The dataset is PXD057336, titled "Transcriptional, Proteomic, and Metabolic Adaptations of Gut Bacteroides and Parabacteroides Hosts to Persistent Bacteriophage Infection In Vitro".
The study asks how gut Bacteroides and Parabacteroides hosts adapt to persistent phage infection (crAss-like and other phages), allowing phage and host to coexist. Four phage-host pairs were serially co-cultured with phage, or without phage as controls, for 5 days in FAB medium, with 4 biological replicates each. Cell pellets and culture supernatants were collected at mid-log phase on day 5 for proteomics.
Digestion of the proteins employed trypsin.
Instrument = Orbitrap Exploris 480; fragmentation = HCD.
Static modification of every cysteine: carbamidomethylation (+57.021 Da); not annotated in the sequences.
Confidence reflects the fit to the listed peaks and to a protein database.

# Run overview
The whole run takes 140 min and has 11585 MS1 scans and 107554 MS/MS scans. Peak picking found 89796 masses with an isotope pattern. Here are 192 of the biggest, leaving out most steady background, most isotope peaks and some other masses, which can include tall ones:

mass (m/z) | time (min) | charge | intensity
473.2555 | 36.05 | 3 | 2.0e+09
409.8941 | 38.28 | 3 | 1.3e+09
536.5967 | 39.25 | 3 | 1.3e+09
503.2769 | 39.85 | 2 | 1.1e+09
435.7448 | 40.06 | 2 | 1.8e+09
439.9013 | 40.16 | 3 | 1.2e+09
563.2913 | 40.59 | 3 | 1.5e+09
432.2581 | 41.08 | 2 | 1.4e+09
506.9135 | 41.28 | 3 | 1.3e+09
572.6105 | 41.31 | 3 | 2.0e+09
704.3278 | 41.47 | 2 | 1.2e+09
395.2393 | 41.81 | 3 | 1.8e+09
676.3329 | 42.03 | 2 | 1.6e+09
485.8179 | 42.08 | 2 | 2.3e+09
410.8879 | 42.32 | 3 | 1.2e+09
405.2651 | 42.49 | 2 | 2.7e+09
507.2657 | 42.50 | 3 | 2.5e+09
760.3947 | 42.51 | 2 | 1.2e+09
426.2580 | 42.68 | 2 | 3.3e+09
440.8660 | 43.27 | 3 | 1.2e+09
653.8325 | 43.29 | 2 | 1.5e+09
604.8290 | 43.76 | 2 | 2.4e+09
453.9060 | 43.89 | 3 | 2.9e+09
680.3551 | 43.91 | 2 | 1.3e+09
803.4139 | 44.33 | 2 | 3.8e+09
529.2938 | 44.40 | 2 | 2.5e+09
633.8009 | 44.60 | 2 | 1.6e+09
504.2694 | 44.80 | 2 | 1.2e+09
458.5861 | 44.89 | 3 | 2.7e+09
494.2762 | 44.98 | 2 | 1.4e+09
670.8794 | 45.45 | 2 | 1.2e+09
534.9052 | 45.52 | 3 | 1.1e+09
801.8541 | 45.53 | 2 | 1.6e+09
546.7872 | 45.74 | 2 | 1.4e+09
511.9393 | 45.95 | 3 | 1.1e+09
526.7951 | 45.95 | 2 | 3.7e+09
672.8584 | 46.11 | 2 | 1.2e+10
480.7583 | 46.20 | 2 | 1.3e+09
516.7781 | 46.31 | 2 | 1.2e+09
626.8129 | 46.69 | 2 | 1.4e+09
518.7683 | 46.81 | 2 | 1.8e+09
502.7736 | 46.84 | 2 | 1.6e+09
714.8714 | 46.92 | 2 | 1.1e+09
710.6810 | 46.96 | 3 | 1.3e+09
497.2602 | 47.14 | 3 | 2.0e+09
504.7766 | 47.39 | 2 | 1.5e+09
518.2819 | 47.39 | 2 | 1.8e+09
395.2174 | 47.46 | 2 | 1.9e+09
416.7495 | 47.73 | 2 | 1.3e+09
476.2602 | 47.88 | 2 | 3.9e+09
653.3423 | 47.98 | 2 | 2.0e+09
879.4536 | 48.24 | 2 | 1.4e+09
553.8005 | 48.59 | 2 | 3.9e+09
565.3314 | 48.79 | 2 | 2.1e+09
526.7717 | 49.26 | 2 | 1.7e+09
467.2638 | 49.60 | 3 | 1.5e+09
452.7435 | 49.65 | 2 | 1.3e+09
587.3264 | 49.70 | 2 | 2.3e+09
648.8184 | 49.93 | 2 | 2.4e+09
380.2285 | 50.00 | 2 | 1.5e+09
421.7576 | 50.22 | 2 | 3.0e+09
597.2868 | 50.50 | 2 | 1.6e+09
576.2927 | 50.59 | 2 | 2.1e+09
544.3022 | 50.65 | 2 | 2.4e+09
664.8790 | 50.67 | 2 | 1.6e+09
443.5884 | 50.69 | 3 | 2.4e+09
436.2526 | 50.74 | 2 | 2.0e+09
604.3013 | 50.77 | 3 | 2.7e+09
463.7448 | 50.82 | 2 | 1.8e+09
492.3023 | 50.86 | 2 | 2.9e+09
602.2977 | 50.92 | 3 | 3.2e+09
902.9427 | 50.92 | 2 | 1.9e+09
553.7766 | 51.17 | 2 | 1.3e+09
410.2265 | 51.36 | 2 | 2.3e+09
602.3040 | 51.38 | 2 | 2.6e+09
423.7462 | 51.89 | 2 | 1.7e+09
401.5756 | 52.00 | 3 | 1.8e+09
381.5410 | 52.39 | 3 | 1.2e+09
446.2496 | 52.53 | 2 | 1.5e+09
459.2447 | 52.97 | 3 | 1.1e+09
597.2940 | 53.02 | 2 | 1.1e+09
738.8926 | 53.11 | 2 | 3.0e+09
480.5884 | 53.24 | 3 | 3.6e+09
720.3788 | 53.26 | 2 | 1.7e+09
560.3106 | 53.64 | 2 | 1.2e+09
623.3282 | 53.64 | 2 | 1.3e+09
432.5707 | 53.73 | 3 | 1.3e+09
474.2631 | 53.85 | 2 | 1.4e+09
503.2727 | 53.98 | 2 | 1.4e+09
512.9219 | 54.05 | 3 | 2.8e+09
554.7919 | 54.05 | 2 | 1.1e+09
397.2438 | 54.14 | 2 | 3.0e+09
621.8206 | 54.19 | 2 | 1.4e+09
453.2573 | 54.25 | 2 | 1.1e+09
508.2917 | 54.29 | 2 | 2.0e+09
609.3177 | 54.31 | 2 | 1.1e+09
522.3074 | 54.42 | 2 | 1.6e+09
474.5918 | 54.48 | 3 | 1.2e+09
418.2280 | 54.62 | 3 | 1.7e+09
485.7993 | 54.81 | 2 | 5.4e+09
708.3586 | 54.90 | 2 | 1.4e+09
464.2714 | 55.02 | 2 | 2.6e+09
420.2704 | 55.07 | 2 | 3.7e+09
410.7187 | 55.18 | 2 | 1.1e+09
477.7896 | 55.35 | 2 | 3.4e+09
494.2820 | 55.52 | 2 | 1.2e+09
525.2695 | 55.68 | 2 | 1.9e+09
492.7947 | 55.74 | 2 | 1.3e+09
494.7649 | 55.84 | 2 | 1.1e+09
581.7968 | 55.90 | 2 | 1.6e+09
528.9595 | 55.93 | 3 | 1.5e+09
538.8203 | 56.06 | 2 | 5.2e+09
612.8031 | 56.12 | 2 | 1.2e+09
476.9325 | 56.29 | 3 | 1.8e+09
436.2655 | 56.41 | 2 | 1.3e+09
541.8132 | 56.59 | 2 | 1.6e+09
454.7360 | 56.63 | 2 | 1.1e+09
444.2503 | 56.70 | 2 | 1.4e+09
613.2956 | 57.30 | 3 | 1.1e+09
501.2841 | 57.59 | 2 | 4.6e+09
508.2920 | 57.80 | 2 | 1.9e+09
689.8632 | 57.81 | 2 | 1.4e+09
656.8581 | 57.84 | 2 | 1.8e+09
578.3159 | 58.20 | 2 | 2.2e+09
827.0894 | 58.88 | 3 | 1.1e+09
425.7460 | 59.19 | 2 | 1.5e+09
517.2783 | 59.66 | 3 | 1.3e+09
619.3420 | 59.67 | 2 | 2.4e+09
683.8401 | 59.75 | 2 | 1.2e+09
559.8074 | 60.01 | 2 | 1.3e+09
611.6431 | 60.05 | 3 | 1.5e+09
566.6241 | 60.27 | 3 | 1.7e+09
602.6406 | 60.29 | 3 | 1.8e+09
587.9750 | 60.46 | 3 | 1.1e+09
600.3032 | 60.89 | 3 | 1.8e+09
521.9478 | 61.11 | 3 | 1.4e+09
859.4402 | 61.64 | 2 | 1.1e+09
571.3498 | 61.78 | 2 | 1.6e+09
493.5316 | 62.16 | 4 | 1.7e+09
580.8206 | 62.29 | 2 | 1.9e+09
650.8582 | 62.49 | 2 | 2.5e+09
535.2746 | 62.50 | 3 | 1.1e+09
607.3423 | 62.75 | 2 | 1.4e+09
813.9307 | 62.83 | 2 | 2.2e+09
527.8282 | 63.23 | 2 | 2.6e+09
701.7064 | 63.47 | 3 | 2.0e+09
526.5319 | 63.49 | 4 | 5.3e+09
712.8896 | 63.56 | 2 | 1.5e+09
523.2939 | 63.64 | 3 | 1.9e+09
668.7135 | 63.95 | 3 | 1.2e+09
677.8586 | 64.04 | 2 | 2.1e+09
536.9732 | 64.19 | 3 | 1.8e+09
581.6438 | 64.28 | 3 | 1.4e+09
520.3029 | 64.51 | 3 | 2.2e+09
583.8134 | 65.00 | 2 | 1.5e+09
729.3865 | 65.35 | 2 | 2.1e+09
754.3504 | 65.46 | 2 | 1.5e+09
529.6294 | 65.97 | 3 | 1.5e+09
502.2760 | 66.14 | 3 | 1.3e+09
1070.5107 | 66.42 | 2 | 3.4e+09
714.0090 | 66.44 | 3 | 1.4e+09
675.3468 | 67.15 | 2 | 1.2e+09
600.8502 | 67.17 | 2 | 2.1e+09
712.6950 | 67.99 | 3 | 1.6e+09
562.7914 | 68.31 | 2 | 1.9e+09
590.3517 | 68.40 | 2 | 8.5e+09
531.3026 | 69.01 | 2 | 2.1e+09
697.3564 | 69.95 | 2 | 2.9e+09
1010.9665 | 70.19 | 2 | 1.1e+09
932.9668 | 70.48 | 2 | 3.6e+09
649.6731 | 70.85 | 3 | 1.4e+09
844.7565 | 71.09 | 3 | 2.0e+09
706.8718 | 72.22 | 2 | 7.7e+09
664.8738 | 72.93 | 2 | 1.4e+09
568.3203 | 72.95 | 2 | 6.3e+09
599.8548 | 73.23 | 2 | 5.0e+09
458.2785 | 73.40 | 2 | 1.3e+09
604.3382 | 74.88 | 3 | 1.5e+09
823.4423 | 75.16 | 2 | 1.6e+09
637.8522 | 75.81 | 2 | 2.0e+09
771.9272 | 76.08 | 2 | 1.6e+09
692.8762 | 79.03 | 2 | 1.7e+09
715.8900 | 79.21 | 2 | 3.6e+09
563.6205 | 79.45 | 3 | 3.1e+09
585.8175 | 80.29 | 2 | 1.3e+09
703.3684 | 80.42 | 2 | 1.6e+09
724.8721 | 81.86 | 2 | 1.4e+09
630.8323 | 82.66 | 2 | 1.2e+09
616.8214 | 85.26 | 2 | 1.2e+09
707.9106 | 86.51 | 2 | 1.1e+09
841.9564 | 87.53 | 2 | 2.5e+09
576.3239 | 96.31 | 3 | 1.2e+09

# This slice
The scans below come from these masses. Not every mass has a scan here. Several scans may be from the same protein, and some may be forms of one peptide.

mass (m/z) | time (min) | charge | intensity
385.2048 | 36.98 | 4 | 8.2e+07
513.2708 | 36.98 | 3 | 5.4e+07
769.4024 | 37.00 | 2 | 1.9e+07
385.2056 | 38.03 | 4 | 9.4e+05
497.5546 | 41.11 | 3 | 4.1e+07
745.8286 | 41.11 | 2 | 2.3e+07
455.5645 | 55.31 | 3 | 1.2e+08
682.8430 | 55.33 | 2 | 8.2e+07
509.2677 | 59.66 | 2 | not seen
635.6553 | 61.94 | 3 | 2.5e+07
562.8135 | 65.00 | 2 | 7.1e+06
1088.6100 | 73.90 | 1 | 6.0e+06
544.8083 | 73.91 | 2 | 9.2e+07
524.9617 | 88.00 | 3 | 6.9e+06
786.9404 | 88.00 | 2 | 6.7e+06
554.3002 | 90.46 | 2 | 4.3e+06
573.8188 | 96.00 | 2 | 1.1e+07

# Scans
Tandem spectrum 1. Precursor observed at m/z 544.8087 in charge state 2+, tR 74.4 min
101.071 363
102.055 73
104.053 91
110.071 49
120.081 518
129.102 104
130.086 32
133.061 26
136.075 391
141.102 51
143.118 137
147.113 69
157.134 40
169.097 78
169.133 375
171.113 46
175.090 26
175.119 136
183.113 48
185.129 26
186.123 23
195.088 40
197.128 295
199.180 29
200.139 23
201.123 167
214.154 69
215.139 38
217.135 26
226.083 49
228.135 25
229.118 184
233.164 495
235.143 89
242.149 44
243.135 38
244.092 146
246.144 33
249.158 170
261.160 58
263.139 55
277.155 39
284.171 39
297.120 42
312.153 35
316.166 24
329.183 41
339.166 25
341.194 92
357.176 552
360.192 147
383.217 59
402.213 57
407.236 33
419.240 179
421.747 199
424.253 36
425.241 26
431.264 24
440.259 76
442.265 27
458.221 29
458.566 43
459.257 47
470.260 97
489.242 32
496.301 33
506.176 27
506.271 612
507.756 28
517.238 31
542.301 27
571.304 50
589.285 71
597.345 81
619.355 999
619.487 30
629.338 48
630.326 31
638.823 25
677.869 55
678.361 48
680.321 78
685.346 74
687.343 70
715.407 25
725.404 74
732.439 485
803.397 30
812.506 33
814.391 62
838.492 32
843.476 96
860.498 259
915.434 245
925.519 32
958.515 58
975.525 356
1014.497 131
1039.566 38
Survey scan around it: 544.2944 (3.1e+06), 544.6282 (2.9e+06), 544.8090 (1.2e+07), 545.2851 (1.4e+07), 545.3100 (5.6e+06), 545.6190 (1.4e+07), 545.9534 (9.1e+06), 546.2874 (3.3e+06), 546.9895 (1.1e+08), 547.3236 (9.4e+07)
Peak assignments:
y1	175.119
y3	419.240
y4	506.271
y5	619.355
y6	732.439
y7	860.498
y8	975.525
b2	229.118
b3	357.176
b4	470.260
y3-NH3	402.213
y4-NH3	489.242
y6-NH3	715.407
y7-NH3	843.476
y7-H2O 2+	421.747
b3-H2O	339.166
a2	201.123
a3	329.183
a4	442.265
int QI-CO	214.154
int QI	242.149
int DQ	244.092
immonium Q	101.071
immonium F	120.081
Sequence: IDQIISPFR [99%]
From: glutamate formimidoyltransferase (ftcD, A0A412Y7D9, Bacteroides intestinalis)
Probable co-eluting peptide: FIPVYVTENMVGHK (3+), giving y1 147.113, b2 261.160, y2 284.171, y3 341.194, y4 440.259, y5 571.304, y6 685.346, y7 814.391, y8 915.434, y9 1014.497

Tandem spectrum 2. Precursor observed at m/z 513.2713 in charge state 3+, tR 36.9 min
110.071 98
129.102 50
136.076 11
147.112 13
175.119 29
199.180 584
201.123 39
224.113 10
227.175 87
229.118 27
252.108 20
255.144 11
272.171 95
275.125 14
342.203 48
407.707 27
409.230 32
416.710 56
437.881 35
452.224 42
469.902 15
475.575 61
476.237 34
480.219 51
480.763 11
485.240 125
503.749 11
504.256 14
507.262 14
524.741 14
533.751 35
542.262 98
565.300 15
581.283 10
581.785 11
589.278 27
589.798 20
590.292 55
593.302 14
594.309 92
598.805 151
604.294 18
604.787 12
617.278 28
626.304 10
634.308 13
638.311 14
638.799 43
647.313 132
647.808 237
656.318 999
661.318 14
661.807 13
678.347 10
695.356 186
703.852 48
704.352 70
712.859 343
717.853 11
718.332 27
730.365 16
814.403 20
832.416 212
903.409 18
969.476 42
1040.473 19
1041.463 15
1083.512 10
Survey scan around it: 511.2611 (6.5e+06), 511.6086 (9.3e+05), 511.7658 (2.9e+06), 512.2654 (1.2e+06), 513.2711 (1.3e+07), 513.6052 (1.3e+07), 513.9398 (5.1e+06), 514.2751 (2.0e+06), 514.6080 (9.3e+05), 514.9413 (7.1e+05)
Peak assignments:
y1	175.119
y2	272.171
y3	409.230
y5	594.309
y6	695.356
y7	832.416
y7 2+	416.710
y8	969.476
y8 2+	485.240
y9	1083.512
y9 2+	542.262
y10 2+	598.805
y11 2+	656.318
y11 3+	437.881
y12 2+	712.859
y12 3+	475.575
b2	227.175
b3	342.203
y2-NH3	255.144
y7-H2O	814.403
y7-H2O 2+	407.707
y8-H2O 2+	476.237
y9-NH3 2+	533.751
y10-H2O 2+	589.798
y10-NH3 2+	590.292
y11-H2O 2+	647.313
y11-NH3 2+	647.808
y12-H2O 2+	703.852
y12-NH3 2+	704.352
a2	199.180
parent-H2O 3+	507.262
int ID-CO	201.123
int NH-CO	224.113
int ID	229.118
int NH	252.108
int HH	275.125
int DLNH	480.219
immonium H	110.071
Sequence: LIDLNHHTGQHPR [99%]
From: glutamate formimidoyltransferase (ftcD, A0A412Y7D9, Bacteroides intestinalis)

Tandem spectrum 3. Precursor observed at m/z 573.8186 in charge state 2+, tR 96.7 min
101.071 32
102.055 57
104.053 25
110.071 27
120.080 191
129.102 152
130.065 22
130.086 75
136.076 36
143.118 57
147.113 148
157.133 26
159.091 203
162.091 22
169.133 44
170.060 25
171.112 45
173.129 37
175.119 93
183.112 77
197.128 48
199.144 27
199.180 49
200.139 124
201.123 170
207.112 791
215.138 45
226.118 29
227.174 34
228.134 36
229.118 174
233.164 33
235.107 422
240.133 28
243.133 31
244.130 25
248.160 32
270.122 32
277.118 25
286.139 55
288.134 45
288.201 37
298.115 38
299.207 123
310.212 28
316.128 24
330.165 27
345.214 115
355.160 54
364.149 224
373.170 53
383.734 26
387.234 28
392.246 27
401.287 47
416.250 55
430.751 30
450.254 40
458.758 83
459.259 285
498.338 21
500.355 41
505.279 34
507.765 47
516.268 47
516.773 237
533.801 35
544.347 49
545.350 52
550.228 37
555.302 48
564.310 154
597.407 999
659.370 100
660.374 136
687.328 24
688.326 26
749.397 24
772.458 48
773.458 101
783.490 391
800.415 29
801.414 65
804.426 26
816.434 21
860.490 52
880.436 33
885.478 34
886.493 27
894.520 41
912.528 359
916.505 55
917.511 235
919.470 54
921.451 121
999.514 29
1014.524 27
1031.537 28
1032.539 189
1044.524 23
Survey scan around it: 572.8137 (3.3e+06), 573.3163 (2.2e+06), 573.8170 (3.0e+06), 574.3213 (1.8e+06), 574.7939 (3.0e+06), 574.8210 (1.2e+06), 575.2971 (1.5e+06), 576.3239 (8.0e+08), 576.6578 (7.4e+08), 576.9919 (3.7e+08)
Peak assignments:
y1	175.119
y2	288.201
y3	401.287
y4	500.355
y5	597.407
y5 2+	299.207
y6	783.490
y6 2+	392.246
y7	912.528
b2	235.107
b3	364.149
b4	550.228
y6-NH3 2+	383.734
y7-H2O	894.520
a2	207.112
int PV-CO	169.133
int PV	197.128
int II-CO	199.180
int II	227.174
int FE	277.118
int EW-CO	288.134
int PVI	310.212
int EW	316.128
immonium E	102.055
immonium F	120.080
immonium W	159.091
Sequence: SFEWPVIIR [99%]
From: GMP synthase (glutamine-hydrolyzing) (DW712_23955, A0A414KX79, Bacteroides intestinalis)

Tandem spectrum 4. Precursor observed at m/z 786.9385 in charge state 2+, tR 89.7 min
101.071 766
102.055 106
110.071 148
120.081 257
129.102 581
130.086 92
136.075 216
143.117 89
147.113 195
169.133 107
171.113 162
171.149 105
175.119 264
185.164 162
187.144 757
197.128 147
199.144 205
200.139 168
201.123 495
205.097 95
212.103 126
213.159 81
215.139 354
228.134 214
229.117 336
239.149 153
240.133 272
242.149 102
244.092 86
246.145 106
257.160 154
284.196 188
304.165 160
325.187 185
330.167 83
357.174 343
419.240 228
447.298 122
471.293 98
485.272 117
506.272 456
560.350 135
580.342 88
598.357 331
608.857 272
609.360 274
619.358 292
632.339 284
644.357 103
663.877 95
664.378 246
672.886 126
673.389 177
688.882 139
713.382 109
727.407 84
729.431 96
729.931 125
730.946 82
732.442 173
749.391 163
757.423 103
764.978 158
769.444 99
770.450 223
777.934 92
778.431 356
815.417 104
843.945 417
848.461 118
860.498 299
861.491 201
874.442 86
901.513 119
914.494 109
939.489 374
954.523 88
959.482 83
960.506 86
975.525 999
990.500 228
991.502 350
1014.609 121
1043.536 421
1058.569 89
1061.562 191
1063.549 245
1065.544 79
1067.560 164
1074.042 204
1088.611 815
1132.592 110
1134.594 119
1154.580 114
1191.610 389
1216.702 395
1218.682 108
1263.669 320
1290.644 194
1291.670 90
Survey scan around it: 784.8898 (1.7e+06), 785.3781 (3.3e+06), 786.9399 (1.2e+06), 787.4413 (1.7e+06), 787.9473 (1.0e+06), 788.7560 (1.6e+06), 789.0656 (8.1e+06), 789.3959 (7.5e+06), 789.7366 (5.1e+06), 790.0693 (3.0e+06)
Compared with scan 1, this peptide measures about 484.26 Da heavier. The peaks in common include that scan's y1, y3, y4, y5, y6, y7 and y8. Shifted by that mass: that scan's b2 to 713.382 (b6 here), b4 to 954.523 (b8 here).
Peak assignments:
y1	175.119
y3	419.240
y4	506.272
y5	619.358
y6	732.442
y7	860.498
y8	975.525
y9	1088.611
y10	1216.702
y10 2+	608.857
y11 2+	672.886
y12 2+	729.431
b2	229.117
b3	357.174
b4	485.272
b5	598.357
b6	713.382
b8	954.523
y11-H2O 2+	663.877
y11-NH3 2+	664.378
b5-H2O	580.342
a2	201.123
parent-H2O 2+	777.934
parent-NH3 2+	778.431
immonium Q	101.071
immonium F	120.081
y10 2+ 13C	609.360
y11 2+ 13C	673.389
y12 2+ 13C	729.931
Sequence: DLQKIDQIISPFR [99%]
From: glutamate formimidoyltransferase (ftcD, A0A412Y7D9, Bacteroides intestinalis)

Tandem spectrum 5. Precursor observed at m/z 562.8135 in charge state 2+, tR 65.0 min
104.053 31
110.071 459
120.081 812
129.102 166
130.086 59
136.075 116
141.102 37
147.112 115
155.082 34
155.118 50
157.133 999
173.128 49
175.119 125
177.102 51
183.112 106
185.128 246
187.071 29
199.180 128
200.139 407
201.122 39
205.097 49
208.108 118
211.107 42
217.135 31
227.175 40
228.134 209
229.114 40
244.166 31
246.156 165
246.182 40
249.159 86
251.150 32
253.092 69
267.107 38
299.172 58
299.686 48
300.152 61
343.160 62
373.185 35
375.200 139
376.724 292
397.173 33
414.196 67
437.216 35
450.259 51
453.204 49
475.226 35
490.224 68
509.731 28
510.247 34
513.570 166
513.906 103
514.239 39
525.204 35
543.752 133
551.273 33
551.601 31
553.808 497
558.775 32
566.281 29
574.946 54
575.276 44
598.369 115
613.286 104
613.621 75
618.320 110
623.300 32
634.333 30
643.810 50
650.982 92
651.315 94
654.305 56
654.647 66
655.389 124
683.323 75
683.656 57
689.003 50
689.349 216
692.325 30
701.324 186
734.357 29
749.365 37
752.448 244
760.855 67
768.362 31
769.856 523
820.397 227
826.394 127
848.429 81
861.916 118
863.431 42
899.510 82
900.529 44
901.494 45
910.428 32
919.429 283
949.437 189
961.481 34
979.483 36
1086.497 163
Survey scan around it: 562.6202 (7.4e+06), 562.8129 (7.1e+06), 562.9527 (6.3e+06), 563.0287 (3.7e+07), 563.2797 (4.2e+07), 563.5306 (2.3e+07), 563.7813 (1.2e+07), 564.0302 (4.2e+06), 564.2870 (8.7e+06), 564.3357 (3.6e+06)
Peak assignments:
y1	175.119
y6	598.369
y6 2+	299.686
y7	655.389
y8	752.448
y8 2+	376.724
y9	899.510
y9 2+	450.259
b3	373.185
b2-H2O	208.108
parent-H2O 2+	553.808
int GLG	228.134
immonium F	120.081
Sequence: QPFPGPGLGVR [99%]
From: GMP synthase (glutamine-hydrolyzing) (DW712_23955, A0A414KX79, Bacteroides intestinalis)
Probable co-eluting peptide: ALNLDAIHDTVHEMAKDEAR (4+), giving b2 185.128, y2 246.156, b3 299.172, y3 375.200, y4 490.224, y5 618.320, y7 820.397, y8 949.437, y9 1086.497

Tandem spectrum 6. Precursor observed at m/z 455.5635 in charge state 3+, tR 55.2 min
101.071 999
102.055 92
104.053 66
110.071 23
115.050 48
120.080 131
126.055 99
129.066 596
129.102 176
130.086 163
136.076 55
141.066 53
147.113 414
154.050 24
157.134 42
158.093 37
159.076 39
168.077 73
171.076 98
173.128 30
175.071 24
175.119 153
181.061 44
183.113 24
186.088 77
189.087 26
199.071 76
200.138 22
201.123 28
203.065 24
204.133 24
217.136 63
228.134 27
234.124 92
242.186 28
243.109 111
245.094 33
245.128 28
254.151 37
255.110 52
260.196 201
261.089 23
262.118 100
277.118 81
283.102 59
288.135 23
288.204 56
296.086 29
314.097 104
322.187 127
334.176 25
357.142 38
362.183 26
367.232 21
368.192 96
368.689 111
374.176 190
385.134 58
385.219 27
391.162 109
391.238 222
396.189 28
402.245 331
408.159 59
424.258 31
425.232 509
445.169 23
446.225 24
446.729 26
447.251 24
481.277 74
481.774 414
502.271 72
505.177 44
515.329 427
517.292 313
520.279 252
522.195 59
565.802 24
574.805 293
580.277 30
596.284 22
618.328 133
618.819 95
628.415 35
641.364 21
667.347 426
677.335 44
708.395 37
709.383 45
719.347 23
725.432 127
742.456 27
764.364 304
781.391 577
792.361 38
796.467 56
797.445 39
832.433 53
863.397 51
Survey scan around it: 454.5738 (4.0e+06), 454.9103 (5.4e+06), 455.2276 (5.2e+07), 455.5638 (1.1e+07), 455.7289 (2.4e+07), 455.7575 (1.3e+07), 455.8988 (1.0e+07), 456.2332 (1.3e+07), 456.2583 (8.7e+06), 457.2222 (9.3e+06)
Peak assignments:
y1	175.119
y2	322.187
y4	580.277
y5 2+	368.689
y6 2+	425.232
y7 2+	481.774
y8 2+	517.292
y9 2+	574.805
y10 2+	618.328
y1-NH3	158.093
y5-NH3	719.347
y6-NH3	832.433
y9-H2O 2+	565.802
b2-H2O	199.071
b3-H2O	314.097
b4-H2O	385.134
a1	102.055
a2	189.087
immonium F	120.080
Sequence: ESDAILREEFR [99%]
From: GMP synthase (glutamine-hydrolyzing) (DW712_23955, A0A414KX79, Bacteroides intestinalis)
Probable co-eluting peptide: GANFEMLK (2+), giving b2 129.066, y1 147.113, b3 243.109, y2 260.196, y3 391.238, y4 520.279, y5 667.347, y6 781.391

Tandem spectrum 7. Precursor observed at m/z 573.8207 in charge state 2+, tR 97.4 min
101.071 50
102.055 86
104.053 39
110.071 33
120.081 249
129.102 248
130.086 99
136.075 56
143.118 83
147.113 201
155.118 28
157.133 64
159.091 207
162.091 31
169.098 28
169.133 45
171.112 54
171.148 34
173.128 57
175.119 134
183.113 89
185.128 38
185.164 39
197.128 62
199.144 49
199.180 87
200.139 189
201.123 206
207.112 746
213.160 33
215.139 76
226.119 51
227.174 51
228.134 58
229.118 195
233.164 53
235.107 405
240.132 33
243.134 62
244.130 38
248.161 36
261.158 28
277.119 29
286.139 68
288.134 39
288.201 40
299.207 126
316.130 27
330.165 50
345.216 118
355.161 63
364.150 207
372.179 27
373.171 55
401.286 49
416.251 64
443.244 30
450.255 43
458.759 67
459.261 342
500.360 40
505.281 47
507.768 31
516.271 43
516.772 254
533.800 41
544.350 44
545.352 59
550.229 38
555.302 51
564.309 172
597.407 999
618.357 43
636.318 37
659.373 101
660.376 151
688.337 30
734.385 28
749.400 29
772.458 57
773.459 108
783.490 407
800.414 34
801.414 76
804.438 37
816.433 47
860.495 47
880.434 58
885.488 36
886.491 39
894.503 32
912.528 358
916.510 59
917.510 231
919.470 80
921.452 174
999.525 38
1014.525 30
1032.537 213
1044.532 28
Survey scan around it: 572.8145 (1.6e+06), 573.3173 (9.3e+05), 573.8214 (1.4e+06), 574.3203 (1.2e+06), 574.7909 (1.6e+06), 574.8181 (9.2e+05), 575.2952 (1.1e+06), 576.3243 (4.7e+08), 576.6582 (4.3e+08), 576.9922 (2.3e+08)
Same precursor as scan 3. Recurring here: that scan's b4, y1, y2, y3, y5, y5 2+, y6 and y7.
Peak assignments:
y1	175.119
y2	288.201
y3	401.286
y5	597.407
y5 2+	299.207
y6	783.490
y7	912.528
b2	235.107
b3	364.150
b4	550.229
a2	207.112
immonium E	102.055
immonium F	120.081
immonium W	159.091
Sequence: SFEWPVIIR [99%]
From: GMP synthase (glutamine-hydrolyzing) (DW712_23955, A0A414KX79, Bacteroides intestinalis)
Probable co-eluting peptide: NLGDIMNLMK (2+), giving y1 147.113, b2 228.134, y4 505.281, y5 636.318, y6 749.400, y8 921.452

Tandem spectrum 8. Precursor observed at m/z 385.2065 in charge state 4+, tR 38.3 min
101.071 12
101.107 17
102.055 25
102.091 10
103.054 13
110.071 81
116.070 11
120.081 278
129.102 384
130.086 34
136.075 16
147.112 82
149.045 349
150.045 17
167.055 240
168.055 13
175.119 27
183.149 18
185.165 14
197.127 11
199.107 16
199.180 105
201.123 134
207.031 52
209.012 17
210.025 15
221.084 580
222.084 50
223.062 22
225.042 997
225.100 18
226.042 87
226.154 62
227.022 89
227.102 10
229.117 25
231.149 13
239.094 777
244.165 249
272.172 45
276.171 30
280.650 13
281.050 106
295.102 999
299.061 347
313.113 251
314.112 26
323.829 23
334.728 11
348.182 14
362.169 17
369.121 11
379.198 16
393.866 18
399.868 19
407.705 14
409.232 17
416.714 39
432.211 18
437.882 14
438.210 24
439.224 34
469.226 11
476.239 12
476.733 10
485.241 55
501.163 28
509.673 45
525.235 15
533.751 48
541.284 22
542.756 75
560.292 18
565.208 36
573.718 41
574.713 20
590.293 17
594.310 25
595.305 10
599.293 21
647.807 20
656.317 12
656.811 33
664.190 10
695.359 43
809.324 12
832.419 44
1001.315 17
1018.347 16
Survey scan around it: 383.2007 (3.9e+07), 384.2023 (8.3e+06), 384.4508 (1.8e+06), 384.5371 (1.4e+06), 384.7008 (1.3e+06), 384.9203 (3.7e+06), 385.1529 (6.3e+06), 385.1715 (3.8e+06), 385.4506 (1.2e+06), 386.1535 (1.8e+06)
Same neutral mass as scan 2, at another charge. Recurring here: that scan's y3, y5, y6, y7, y7 2+, y8 2+, y11 2+ and y11 3+.
Peak assignments:
y1	175.119
y2	272.172
y3	409.232
y5	594.310
y6	695.359
y6 2+	348.182
y7	832.419
y7 2+	416.714
y8 2+	485.241
y8 3+	323.829
y11 2+	656.317
y11 3+	437.882
y7-H2O 2+	407.705
y8-H2O 2+	476.239
y8-NH3 2+	476.733
y9-NH3 2+	533.751
y10-NH3 2+	590.293
y11-NH3 2+	647.807
a2	199.180
immonium Q	101.071
immonium H	110.071
Sequence: LIDLNHHTGQHPR [90%]
From: glutamate formimidoyltransferase (ftcD, A0A412Y7D9, Bacteroides intestinalis)

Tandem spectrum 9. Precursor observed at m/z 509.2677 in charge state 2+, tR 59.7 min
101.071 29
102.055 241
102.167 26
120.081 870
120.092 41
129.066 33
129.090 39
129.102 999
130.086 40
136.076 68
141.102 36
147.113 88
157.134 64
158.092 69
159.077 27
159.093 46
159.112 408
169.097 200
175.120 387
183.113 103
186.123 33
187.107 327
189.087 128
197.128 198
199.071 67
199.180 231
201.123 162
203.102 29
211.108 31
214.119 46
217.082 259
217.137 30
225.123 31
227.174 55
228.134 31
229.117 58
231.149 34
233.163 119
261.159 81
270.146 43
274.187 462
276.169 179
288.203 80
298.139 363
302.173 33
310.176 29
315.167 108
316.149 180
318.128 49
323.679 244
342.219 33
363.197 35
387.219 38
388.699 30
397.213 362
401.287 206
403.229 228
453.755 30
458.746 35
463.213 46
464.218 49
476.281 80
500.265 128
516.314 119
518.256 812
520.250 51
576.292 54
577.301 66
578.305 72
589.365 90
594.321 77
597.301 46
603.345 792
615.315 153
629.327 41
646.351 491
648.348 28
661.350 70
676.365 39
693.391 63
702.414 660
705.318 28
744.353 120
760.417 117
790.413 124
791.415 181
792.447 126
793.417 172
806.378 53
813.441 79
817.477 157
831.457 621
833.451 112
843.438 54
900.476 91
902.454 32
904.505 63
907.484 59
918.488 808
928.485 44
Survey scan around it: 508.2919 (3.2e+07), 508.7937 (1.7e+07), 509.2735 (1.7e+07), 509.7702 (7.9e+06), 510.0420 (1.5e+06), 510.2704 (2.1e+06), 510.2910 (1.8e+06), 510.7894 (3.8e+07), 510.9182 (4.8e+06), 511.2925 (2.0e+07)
Peak assignments:
y1	175.120
y2	274.187
y3	403.229
y4	518.256
y5	646.351
y5 2+	323.679
y6	793.417
y6 2+	397.213
y7 2+	453.755
b2	225.123
b5	615.315
b6	744.353
y1-NH3	158.092
y5-NH3	629.327
y5-NH3 2+	315.167
y6-NH3 2+	388.699
b5-H2O	597.301
a2	197.128
parent-H2O 2+	500.265
immonium Q	101.071
immonium E	102.055
immonium F	120.081
Sequence: (pyro)-QLFKDEVR [90%]
From: GMP synthase (glutamine-hydrolyzing) (DW712_23955, A0A414KX79, Bacteroides intestinalis)
Probable co-eluting peptide: VSEVSDILR (2+), giving b2 187.107, y2 288.203, b3 316.149, y3 401.287, y4 516.314, y5 603.345, y6 702.414, y7 831.457, y8 918.488

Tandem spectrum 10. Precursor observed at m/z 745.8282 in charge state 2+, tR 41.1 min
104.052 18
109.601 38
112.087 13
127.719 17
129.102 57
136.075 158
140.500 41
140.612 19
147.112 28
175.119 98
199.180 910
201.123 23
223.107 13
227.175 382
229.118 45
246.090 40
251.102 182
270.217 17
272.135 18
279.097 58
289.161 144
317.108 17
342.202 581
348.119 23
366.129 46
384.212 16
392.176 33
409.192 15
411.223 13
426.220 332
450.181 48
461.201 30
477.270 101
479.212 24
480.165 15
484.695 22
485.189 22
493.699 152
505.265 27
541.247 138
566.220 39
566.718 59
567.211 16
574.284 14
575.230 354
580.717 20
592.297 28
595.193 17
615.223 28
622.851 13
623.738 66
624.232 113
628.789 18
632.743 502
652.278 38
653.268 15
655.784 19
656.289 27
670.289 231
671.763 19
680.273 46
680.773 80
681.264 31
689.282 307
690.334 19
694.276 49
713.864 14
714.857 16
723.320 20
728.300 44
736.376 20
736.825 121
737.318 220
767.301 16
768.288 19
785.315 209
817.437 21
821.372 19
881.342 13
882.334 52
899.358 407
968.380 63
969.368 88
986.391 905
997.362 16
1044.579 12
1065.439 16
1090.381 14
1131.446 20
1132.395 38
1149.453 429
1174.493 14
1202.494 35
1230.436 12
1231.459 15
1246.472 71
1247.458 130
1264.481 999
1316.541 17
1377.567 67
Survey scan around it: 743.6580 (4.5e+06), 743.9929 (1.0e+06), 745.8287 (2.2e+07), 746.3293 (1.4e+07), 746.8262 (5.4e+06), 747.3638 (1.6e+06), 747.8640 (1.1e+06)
Peak assignments:
y1	175.119
y2	289.161
y3	426.220
y4	541.247
y5	670.289
y6	785.315
y7	899.358
y7 2+	450.181
y8	986.391
y8 2+	493.699
y9	1149.453
y9 2+	575.230
y10	1264.481
y10 2+	632.743
y11	1377.567
y11 2+	689.282
b2	227.175
b3	342.202
b4	505.265
b5	592.297
b7	821.372
b9	1065.439
b10	1202.494
b11	1316.541
y2-NH3	272.135
y3-NH3	409.192
y5-H2O	652.278
y5-NH3	653.268
y6-H2O	767.301
y6-NH3	768.288
y7-H2O	881.342
y7-NH3	882.334
y8-H2O	968.380
y8-NH3	969.368
y8-H2O 2+	484.695
y8-NH3 2+	485.189
y9-H2O	1131.446
y9-H2O 2+	566.220
y9-NH3 2+	566.718
y10-H2O	1246.472
y10-NH3	1247.458
y10-H2O 2+	623.738
y10-NH3 2+	624.232
y11-H2O 2+	680.273
y11-NH3 2+	680.773
b5-H2O	574.284
a2	199.180
a4	477.270
a10	1174.493
parent-H2O 2+	736.825
parent-NH3 2+	737.318
int LD-CO	201.123
int YS-CO	223.107
int LD	229.118
int YS	251.102
int DY	279.097
int SND	317.108
int DYS-H2O	348.119
int DYS	366.129
int LDYS	479.212
immonium R-NH3	112.087
immonium Y	136.075
Sequence: LLDYSNDEDHNR [99%]
From: glutamate formimidoyltransferase (ftcD, A0A412Y7D9, Bacteroides intestinalis)

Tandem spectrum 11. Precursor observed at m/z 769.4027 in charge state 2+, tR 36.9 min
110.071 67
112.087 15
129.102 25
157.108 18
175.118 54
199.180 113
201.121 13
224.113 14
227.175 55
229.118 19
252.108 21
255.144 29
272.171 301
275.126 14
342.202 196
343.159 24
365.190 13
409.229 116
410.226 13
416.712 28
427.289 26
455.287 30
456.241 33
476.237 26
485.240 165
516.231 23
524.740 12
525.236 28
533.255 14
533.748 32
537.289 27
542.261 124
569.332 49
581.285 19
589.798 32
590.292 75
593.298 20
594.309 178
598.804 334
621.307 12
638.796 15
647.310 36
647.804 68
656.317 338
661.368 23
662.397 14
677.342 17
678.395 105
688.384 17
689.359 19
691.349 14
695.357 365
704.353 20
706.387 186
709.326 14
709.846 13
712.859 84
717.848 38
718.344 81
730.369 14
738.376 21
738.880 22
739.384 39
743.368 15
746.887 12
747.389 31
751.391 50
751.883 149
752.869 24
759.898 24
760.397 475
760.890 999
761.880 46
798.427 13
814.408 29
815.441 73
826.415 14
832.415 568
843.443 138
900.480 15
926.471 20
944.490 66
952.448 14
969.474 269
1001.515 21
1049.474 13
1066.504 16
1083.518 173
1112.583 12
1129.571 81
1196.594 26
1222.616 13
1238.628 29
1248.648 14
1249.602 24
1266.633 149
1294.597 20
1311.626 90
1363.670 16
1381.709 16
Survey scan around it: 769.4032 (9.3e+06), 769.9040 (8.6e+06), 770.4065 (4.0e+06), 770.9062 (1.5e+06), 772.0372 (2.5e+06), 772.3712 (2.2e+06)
Same neutral mass as scan 2, at another charge and at about the same time. Shared peaks include scan 2's y7 2+, y8, y8 2+, y9, y9 2+, y10 2+, y11 2+ and y12 2+.
Peak assignments:
y1	175.118
y2	272.171
y3	409.229
y4	537.289
y5	594.309
y6	695.357
y7	832.415
y7 2+	416.712
y8	969.474
y8 2+	485.240
y9	1083.518
y9 2+	542.261
y10	1196.594
y10 2+	598.804
y11	1311.626
y11 2+	656.317
y12 2+	712.859
b2	227.175
b3	342.202
b4	455.287
b5	569.332
b6	706.387
b7	843.443
b8	944.490
b9	1001.515
b10	1129.571
b11	1266.633
y1-H2O	157.108
y2-NH3	255.144
y6-H2O	677.342
y7-H2O	814.408
y8-NH3	952.448
y8-H2O 2+	476.237
y9-H2O 2+	533.255
y9-NH3 2+	533.748
y10-H2O 2+	589.798
y10-NH3 2+	590.292
y11-NH3	1294.597
y11-H2O 2+	647.310
y11-NH3 2+	647.804
b6-NH3	689.359
b7-NH3	826.415
b11-NH3	1249.602
a2	199.180
a4	427.289
a6	678.395
a11	1238.628
parent-H2O 2+	760.397
parent-NH3 2+	760.890
int ID-CO	201.121
int NH-CO	224.113
int ID	229.118
int NH	252.108
int HH	275.126
int DLN	343.159
int LNH	365.190
int IDLN	456.241
immonium H	110.071
immonium R-NH3	112.087
Sequence: LIDLNHHTGQHPR [99%]
From: glutamate formimidoyltransferase (ftcD, A0A412Y7D9, Bacteroides intestinalis)

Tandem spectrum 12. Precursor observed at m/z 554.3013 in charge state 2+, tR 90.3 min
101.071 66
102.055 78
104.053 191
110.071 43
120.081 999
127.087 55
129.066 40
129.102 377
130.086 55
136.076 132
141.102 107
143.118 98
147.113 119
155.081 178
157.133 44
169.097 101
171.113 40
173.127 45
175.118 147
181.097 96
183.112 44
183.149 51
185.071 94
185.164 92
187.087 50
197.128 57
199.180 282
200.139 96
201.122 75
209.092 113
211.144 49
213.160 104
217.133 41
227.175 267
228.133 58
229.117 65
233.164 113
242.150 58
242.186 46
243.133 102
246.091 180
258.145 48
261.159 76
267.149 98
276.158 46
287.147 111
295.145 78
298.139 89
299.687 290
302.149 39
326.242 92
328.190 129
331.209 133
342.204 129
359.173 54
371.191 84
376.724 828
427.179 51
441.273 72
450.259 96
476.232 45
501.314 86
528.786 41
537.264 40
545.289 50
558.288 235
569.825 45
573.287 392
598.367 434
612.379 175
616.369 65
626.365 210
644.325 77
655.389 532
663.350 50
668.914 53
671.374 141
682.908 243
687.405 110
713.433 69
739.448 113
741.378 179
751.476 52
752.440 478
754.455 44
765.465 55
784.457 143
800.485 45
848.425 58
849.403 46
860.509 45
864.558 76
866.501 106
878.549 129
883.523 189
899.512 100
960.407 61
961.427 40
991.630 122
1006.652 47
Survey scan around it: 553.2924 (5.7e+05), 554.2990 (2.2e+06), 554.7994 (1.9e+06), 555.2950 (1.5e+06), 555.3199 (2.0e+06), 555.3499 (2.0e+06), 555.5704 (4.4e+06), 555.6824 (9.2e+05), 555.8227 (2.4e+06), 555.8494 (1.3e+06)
Against scan 5, this peptide measures about 17.02 Da lighter. Recurring here: scan 5's y1, y6, y6 2+, y7, y8, y8 2+, y9 and y9 2+.
Peak assignments:
y1	175.118
y3	331.209
y5	501.314
y6	598.367
y6 2+	299.687
y7	655.389
y8	752.440
y8 2+	376.724
y9	899.512
y9 2+	450.259
b2	209.092
a2	181.097
int GLG	228.133
int FPG	302.149
immonium Q	101.071
immonium F	120.081
Sequence: (pyro)-QPFPGPGLGVR [99%]
From: GMP synthase (glutamine-hydrolyzing) (DW712_23955, A0A414KX79, Bacteroides intestinalis)

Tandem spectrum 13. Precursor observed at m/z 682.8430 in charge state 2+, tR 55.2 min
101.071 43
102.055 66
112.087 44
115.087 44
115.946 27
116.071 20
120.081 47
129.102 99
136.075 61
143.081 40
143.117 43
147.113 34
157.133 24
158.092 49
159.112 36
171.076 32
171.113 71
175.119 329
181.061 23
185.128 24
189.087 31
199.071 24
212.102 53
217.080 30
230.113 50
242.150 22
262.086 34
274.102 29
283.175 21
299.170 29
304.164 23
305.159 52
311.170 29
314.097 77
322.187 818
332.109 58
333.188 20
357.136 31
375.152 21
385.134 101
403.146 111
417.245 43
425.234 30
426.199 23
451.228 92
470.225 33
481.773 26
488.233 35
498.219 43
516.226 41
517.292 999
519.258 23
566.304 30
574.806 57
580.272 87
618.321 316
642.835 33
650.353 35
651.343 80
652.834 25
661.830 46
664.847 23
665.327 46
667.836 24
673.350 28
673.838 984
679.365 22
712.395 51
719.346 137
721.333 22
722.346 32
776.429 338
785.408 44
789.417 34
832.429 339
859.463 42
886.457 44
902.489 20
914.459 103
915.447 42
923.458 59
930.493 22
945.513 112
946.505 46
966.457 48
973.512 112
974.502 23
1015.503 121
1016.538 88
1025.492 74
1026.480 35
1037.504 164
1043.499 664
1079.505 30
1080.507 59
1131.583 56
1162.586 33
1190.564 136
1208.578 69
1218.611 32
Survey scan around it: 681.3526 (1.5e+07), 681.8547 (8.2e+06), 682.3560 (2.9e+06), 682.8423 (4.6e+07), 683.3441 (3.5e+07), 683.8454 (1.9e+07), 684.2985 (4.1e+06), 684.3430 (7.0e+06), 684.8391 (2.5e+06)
Same neutral mass as scan 6, in a different charge state and at about the same time. Shared peaks include scan 6's y1, y2, y4, y6 2+, y7 2+, y8 2+, y9 2+ and y10 2+.
Peak assignments:
y1	175.119
y2	322.187
y3	451.228
y4	580.272
y6 2+	425.234
y7 2+	481.773
y8 2+	517.292
y9 2+	574.806
y10 2+	618.321
b2	217.080
b3	332.109
b4	403.146
b5	516.226
b7	785.408
b8	914.459
b9	1043.499
b10	1190.564
y1-NH3	158.092
y2-NH3	305.159
y5-NH3	719.346
y6-NH3	832.429
y7-NH3	945.513
y9-NH3	1131.583
y10-NH3	1218.611
b2-H2O	199.071
b3-H2O	314.097
b4-H2O	385.134
b5-H2O	498.219
b9-H2O	1025.492
b9-NH3	1026.480
a1	102.055
a2	189.087
a4	375.152
a5	488.233
a8	886.457
a9	1015.503
parent-H2O 2+	673.838
int AI-CO	157.133
int AI	185.128
int SDA	274.102
immonium R-NH3	112.087
immonium F	120.081
Sequence: ESDAILREEFR [99%]
From: GMP synthase (glutamine-hydrolyzing) (DW712_23955, A0A414KX79, Bacteroides intestinalis)

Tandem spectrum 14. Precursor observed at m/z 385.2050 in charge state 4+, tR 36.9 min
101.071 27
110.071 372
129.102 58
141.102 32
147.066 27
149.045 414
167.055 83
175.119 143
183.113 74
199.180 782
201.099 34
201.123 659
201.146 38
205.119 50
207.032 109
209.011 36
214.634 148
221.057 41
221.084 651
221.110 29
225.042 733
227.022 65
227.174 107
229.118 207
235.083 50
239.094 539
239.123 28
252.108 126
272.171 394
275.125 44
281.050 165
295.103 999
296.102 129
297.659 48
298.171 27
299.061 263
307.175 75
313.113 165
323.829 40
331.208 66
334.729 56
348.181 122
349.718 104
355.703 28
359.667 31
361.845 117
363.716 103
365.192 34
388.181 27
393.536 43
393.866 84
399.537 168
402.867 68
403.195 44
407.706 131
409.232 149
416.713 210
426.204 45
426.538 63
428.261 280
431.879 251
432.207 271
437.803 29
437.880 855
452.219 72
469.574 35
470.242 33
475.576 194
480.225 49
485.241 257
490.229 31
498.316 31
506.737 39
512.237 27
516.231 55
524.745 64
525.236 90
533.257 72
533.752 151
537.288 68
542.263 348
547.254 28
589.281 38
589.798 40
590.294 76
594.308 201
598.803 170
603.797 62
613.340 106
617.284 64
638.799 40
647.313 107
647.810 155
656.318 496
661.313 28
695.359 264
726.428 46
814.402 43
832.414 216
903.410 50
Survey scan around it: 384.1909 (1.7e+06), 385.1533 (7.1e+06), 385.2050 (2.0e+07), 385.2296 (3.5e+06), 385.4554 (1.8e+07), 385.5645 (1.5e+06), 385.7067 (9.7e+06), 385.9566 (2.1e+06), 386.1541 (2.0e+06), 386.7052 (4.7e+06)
Same neutral mass as scan 11, at another charge and at about the same time. The peaks in common include scan 11's y5, y6, y7, y7 2+, y8 2+, y9 2+, y10 2+ and y11 2+.
Peak assignments:
y1	175.119
y2	272.171
y3	409.232
y3 2+	205.119
y4	537.288
y5	594.308
y5 2+	297.659
y6	695.359
y6 2+	348.181
y7	832.414
y7 2+	416.713
y8 2+	485.241
y8 3+	323.829
y9 2+	542.263
y9 3+	361.845
y10 2+	598.803
y10 3+	399.537
y11 2+	656.318
y11 3+	437.880
y12 3+	475.576
b2	227.174
y7-H2O	814.402
y7-H2O 2+	407.706
y9-H2O 2+	533.257
y9-NH3 2+	533.752
y10-H2O 2+	589.798
y10-NH3 2+	590.294
y11-H2O 2+	647.313
y11-NH3 2+	647.810
a2	199.180
int ID-CO	201.123
int ID	229.118
int NH	252.108
int HH	275.125
int LNH	365.192
immonium Q	101.071
immonium H	110.071
Sequence: LIDLNHHTGQHPR [99%]
From: glutamate formimidoyltransferase (ftcD, A0A412Y7D9, Bacteroides intestinalis)

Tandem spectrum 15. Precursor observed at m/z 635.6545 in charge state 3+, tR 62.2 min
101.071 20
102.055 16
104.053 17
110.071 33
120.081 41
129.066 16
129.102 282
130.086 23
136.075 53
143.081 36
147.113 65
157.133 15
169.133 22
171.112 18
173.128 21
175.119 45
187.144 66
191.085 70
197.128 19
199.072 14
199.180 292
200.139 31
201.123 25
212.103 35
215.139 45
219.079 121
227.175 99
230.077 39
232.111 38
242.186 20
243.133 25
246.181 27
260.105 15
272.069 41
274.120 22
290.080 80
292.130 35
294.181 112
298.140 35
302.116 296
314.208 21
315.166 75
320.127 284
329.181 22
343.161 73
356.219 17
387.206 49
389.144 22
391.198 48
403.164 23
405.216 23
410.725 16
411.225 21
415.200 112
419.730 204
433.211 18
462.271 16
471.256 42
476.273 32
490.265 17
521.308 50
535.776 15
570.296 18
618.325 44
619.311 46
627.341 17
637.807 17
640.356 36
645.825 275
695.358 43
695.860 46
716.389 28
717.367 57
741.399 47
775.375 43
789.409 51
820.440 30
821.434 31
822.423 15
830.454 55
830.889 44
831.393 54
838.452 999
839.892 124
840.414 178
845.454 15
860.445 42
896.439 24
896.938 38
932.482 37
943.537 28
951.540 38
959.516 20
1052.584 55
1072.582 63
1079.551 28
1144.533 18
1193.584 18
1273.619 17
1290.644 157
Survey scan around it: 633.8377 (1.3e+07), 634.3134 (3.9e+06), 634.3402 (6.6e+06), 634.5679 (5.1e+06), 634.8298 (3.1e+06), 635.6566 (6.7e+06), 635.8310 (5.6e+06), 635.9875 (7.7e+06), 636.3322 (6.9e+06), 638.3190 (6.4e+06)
Peak assignments:
y1	147.113
y7	845.454
y8	932.482
y9	1079.551
y10	1193.584
y11	1290.644
y11 2+	645.825
y12 2+	695.358
y13 2+	775.375
y14 2+	839.892
y15 2+	896.439
b2	227.175
b3	356.219
y1-H2O	129.102
y1-NH3	130.086
y11-NH3	1273.619
y14-H2O 2+	830.889
y14-NH3 2+	831.393
a2	199.180
int IEC	403.164
immonium Q	101.071
immonium E	102.055
immonium F	120.081
y12 2+ 13C	695.860
y15 2+ 13C	896.938
Sequence: IIECVPNFSEGRDLQK [99%]
From: glutamate formimidoyltransferase (ftcD, A0A412Y7D9, Bacteroides intestinalis)

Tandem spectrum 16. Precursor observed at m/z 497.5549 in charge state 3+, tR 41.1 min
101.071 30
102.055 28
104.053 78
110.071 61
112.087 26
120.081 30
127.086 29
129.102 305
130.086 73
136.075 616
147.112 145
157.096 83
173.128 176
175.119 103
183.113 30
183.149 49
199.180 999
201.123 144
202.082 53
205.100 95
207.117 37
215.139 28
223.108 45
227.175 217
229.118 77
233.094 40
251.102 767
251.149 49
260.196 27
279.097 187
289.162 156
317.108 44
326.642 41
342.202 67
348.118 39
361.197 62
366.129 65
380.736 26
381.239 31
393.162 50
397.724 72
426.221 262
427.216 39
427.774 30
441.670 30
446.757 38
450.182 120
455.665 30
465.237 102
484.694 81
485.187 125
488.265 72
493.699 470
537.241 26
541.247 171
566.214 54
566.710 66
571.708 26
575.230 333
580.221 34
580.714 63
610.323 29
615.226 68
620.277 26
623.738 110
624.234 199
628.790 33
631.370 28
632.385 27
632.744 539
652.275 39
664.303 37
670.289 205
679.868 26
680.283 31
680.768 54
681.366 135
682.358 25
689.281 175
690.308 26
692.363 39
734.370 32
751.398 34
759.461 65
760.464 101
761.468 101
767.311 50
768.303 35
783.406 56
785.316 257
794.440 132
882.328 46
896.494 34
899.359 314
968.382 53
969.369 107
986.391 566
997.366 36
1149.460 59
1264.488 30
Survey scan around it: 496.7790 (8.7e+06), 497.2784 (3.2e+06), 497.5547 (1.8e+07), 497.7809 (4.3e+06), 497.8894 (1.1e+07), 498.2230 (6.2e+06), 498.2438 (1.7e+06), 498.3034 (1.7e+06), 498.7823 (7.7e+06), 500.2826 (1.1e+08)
The same neutral mass as scan 10, in a different charge state and at about the same time. Shared peaks include that scan's y7 2+, y8, y8 2+, y9, y9 2+, y10, y10 2+ and y11 2+.
Peak assignments:
y1	175.119
y2	289.162
y3	426.221
y4	541.247
y5	670.289
y6	785.316
y6 2+	393.162
y7	899.359
y7 2+	450.182
y8	986.391
y8 2+	493.699
y9	1149.460
y9 2+	575.230
y10	1264.488
y10 2+	632.744
y11 2+	689.281
b2	227.175
b3	342.202
y3-NH3 2+	205.100
y5-H2O	652.275
y5-H2O 2+	326.642
y6-H2O	767.311
y7-NH3	882.328
y7-NH3 2+	441.670
y8-H2O	968.382
y8-NH3	969.369
y8-H2O 2+	484.694
y8-NH3 2+	485.187
y10-H2O 2+	623.738
y10-NH3 2+	624.234
y11-H2O 2+	680.283
y11-NH3 2+	680.768
a2	199.180
int LD-CO	201.123
int SN	202.082
int YS-CO	223.108
int LD	229.118
int YS-H2O	233.094
int YS	251.102
int DY	279.097
int SND	317.108
int DYS-H2O	348.118
int DYS	366.129
immonium E	102.055
immonium H	110.071
immonium R-NH3	112.087
immonium Y	136.075
Sequence: LLDYSNDEDHNR [99%]
From: glutamate formimidoyltransferase (ftcD, A0A412Y7D9, Bacteroides intestinalis)

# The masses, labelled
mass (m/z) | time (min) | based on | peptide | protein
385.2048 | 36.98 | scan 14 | LIDLNHHTGQHPR | ftcD
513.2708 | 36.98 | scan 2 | LIDLNHHTGQHPR | ftcD
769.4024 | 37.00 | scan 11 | LIDLNHHTGQHPR | ftcD
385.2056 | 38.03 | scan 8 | LIDLNHHTGQHPR | ftcD
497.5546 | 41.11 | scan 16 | LLDYSNDEDHNR | ftcD
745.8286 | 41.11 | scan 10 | LLDYSNDEDHNR | ftcD
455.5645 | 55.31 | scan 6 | ESDAILREEFR | GMP synthase (glutamine-hydrolyzing) (A0A414KX79)
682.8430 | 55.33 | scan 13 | ESDAILREEFR | GMP synthase (glutamine-hydrolyzing) (A0A414KX79)
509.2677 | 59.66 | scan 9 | (pyro)-QLFKDEVR | GMP synthase (glutamine-hydrolyzing) (A0A414KX79)
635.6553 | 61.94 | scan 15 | IIECVPNFSEGRDLQK | ftcD
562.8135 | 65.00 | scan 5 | QPFPGPGLGVR | GMP synthase (glutamine-hydrolyzing) (A0A414KX79)
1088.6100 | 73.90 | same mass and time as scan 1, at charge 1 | IDQIISPFR | ftcD
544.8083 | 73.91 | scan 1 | IDQIISPFR | ftcD
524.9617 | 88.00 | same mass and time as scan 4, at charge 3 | DLQKIDQIISPFR | ftcD
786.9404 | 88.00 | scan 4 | DLQKIDQIISPFR | ftcD
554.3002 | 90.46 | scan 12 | (pyro)-QPFPGPGLGVR | GMP synthase (glutamine-hydrolyzing) (A0A414KX79)
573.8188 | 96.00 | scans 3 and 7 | SFEWPVIIR | GMP synthase (glutamine-hydrolyzing) (A0A414KX79)

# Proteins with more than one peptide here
- Scans 1, 2, 4, 8, 10, 11, 14, 15 and 16: 5 peptides of glutamate formimidoyltransferase (ftcD, A0A412Y7D9, Bacteroides intestinalis). These scans cover residues 4-28, 35-46 and 72-84 of its 299 residues.
- Scans 3, 5, 6, 7, 9, 12 and 13: 4 peptides of GMP synthase (glutamine-hydrolyzing) (DW712_23955, A0A414KX79, Bacteroides intestinalis). These scans cover residues 288-295, 311-321, 336-346 and 375-383 of its 435 residues.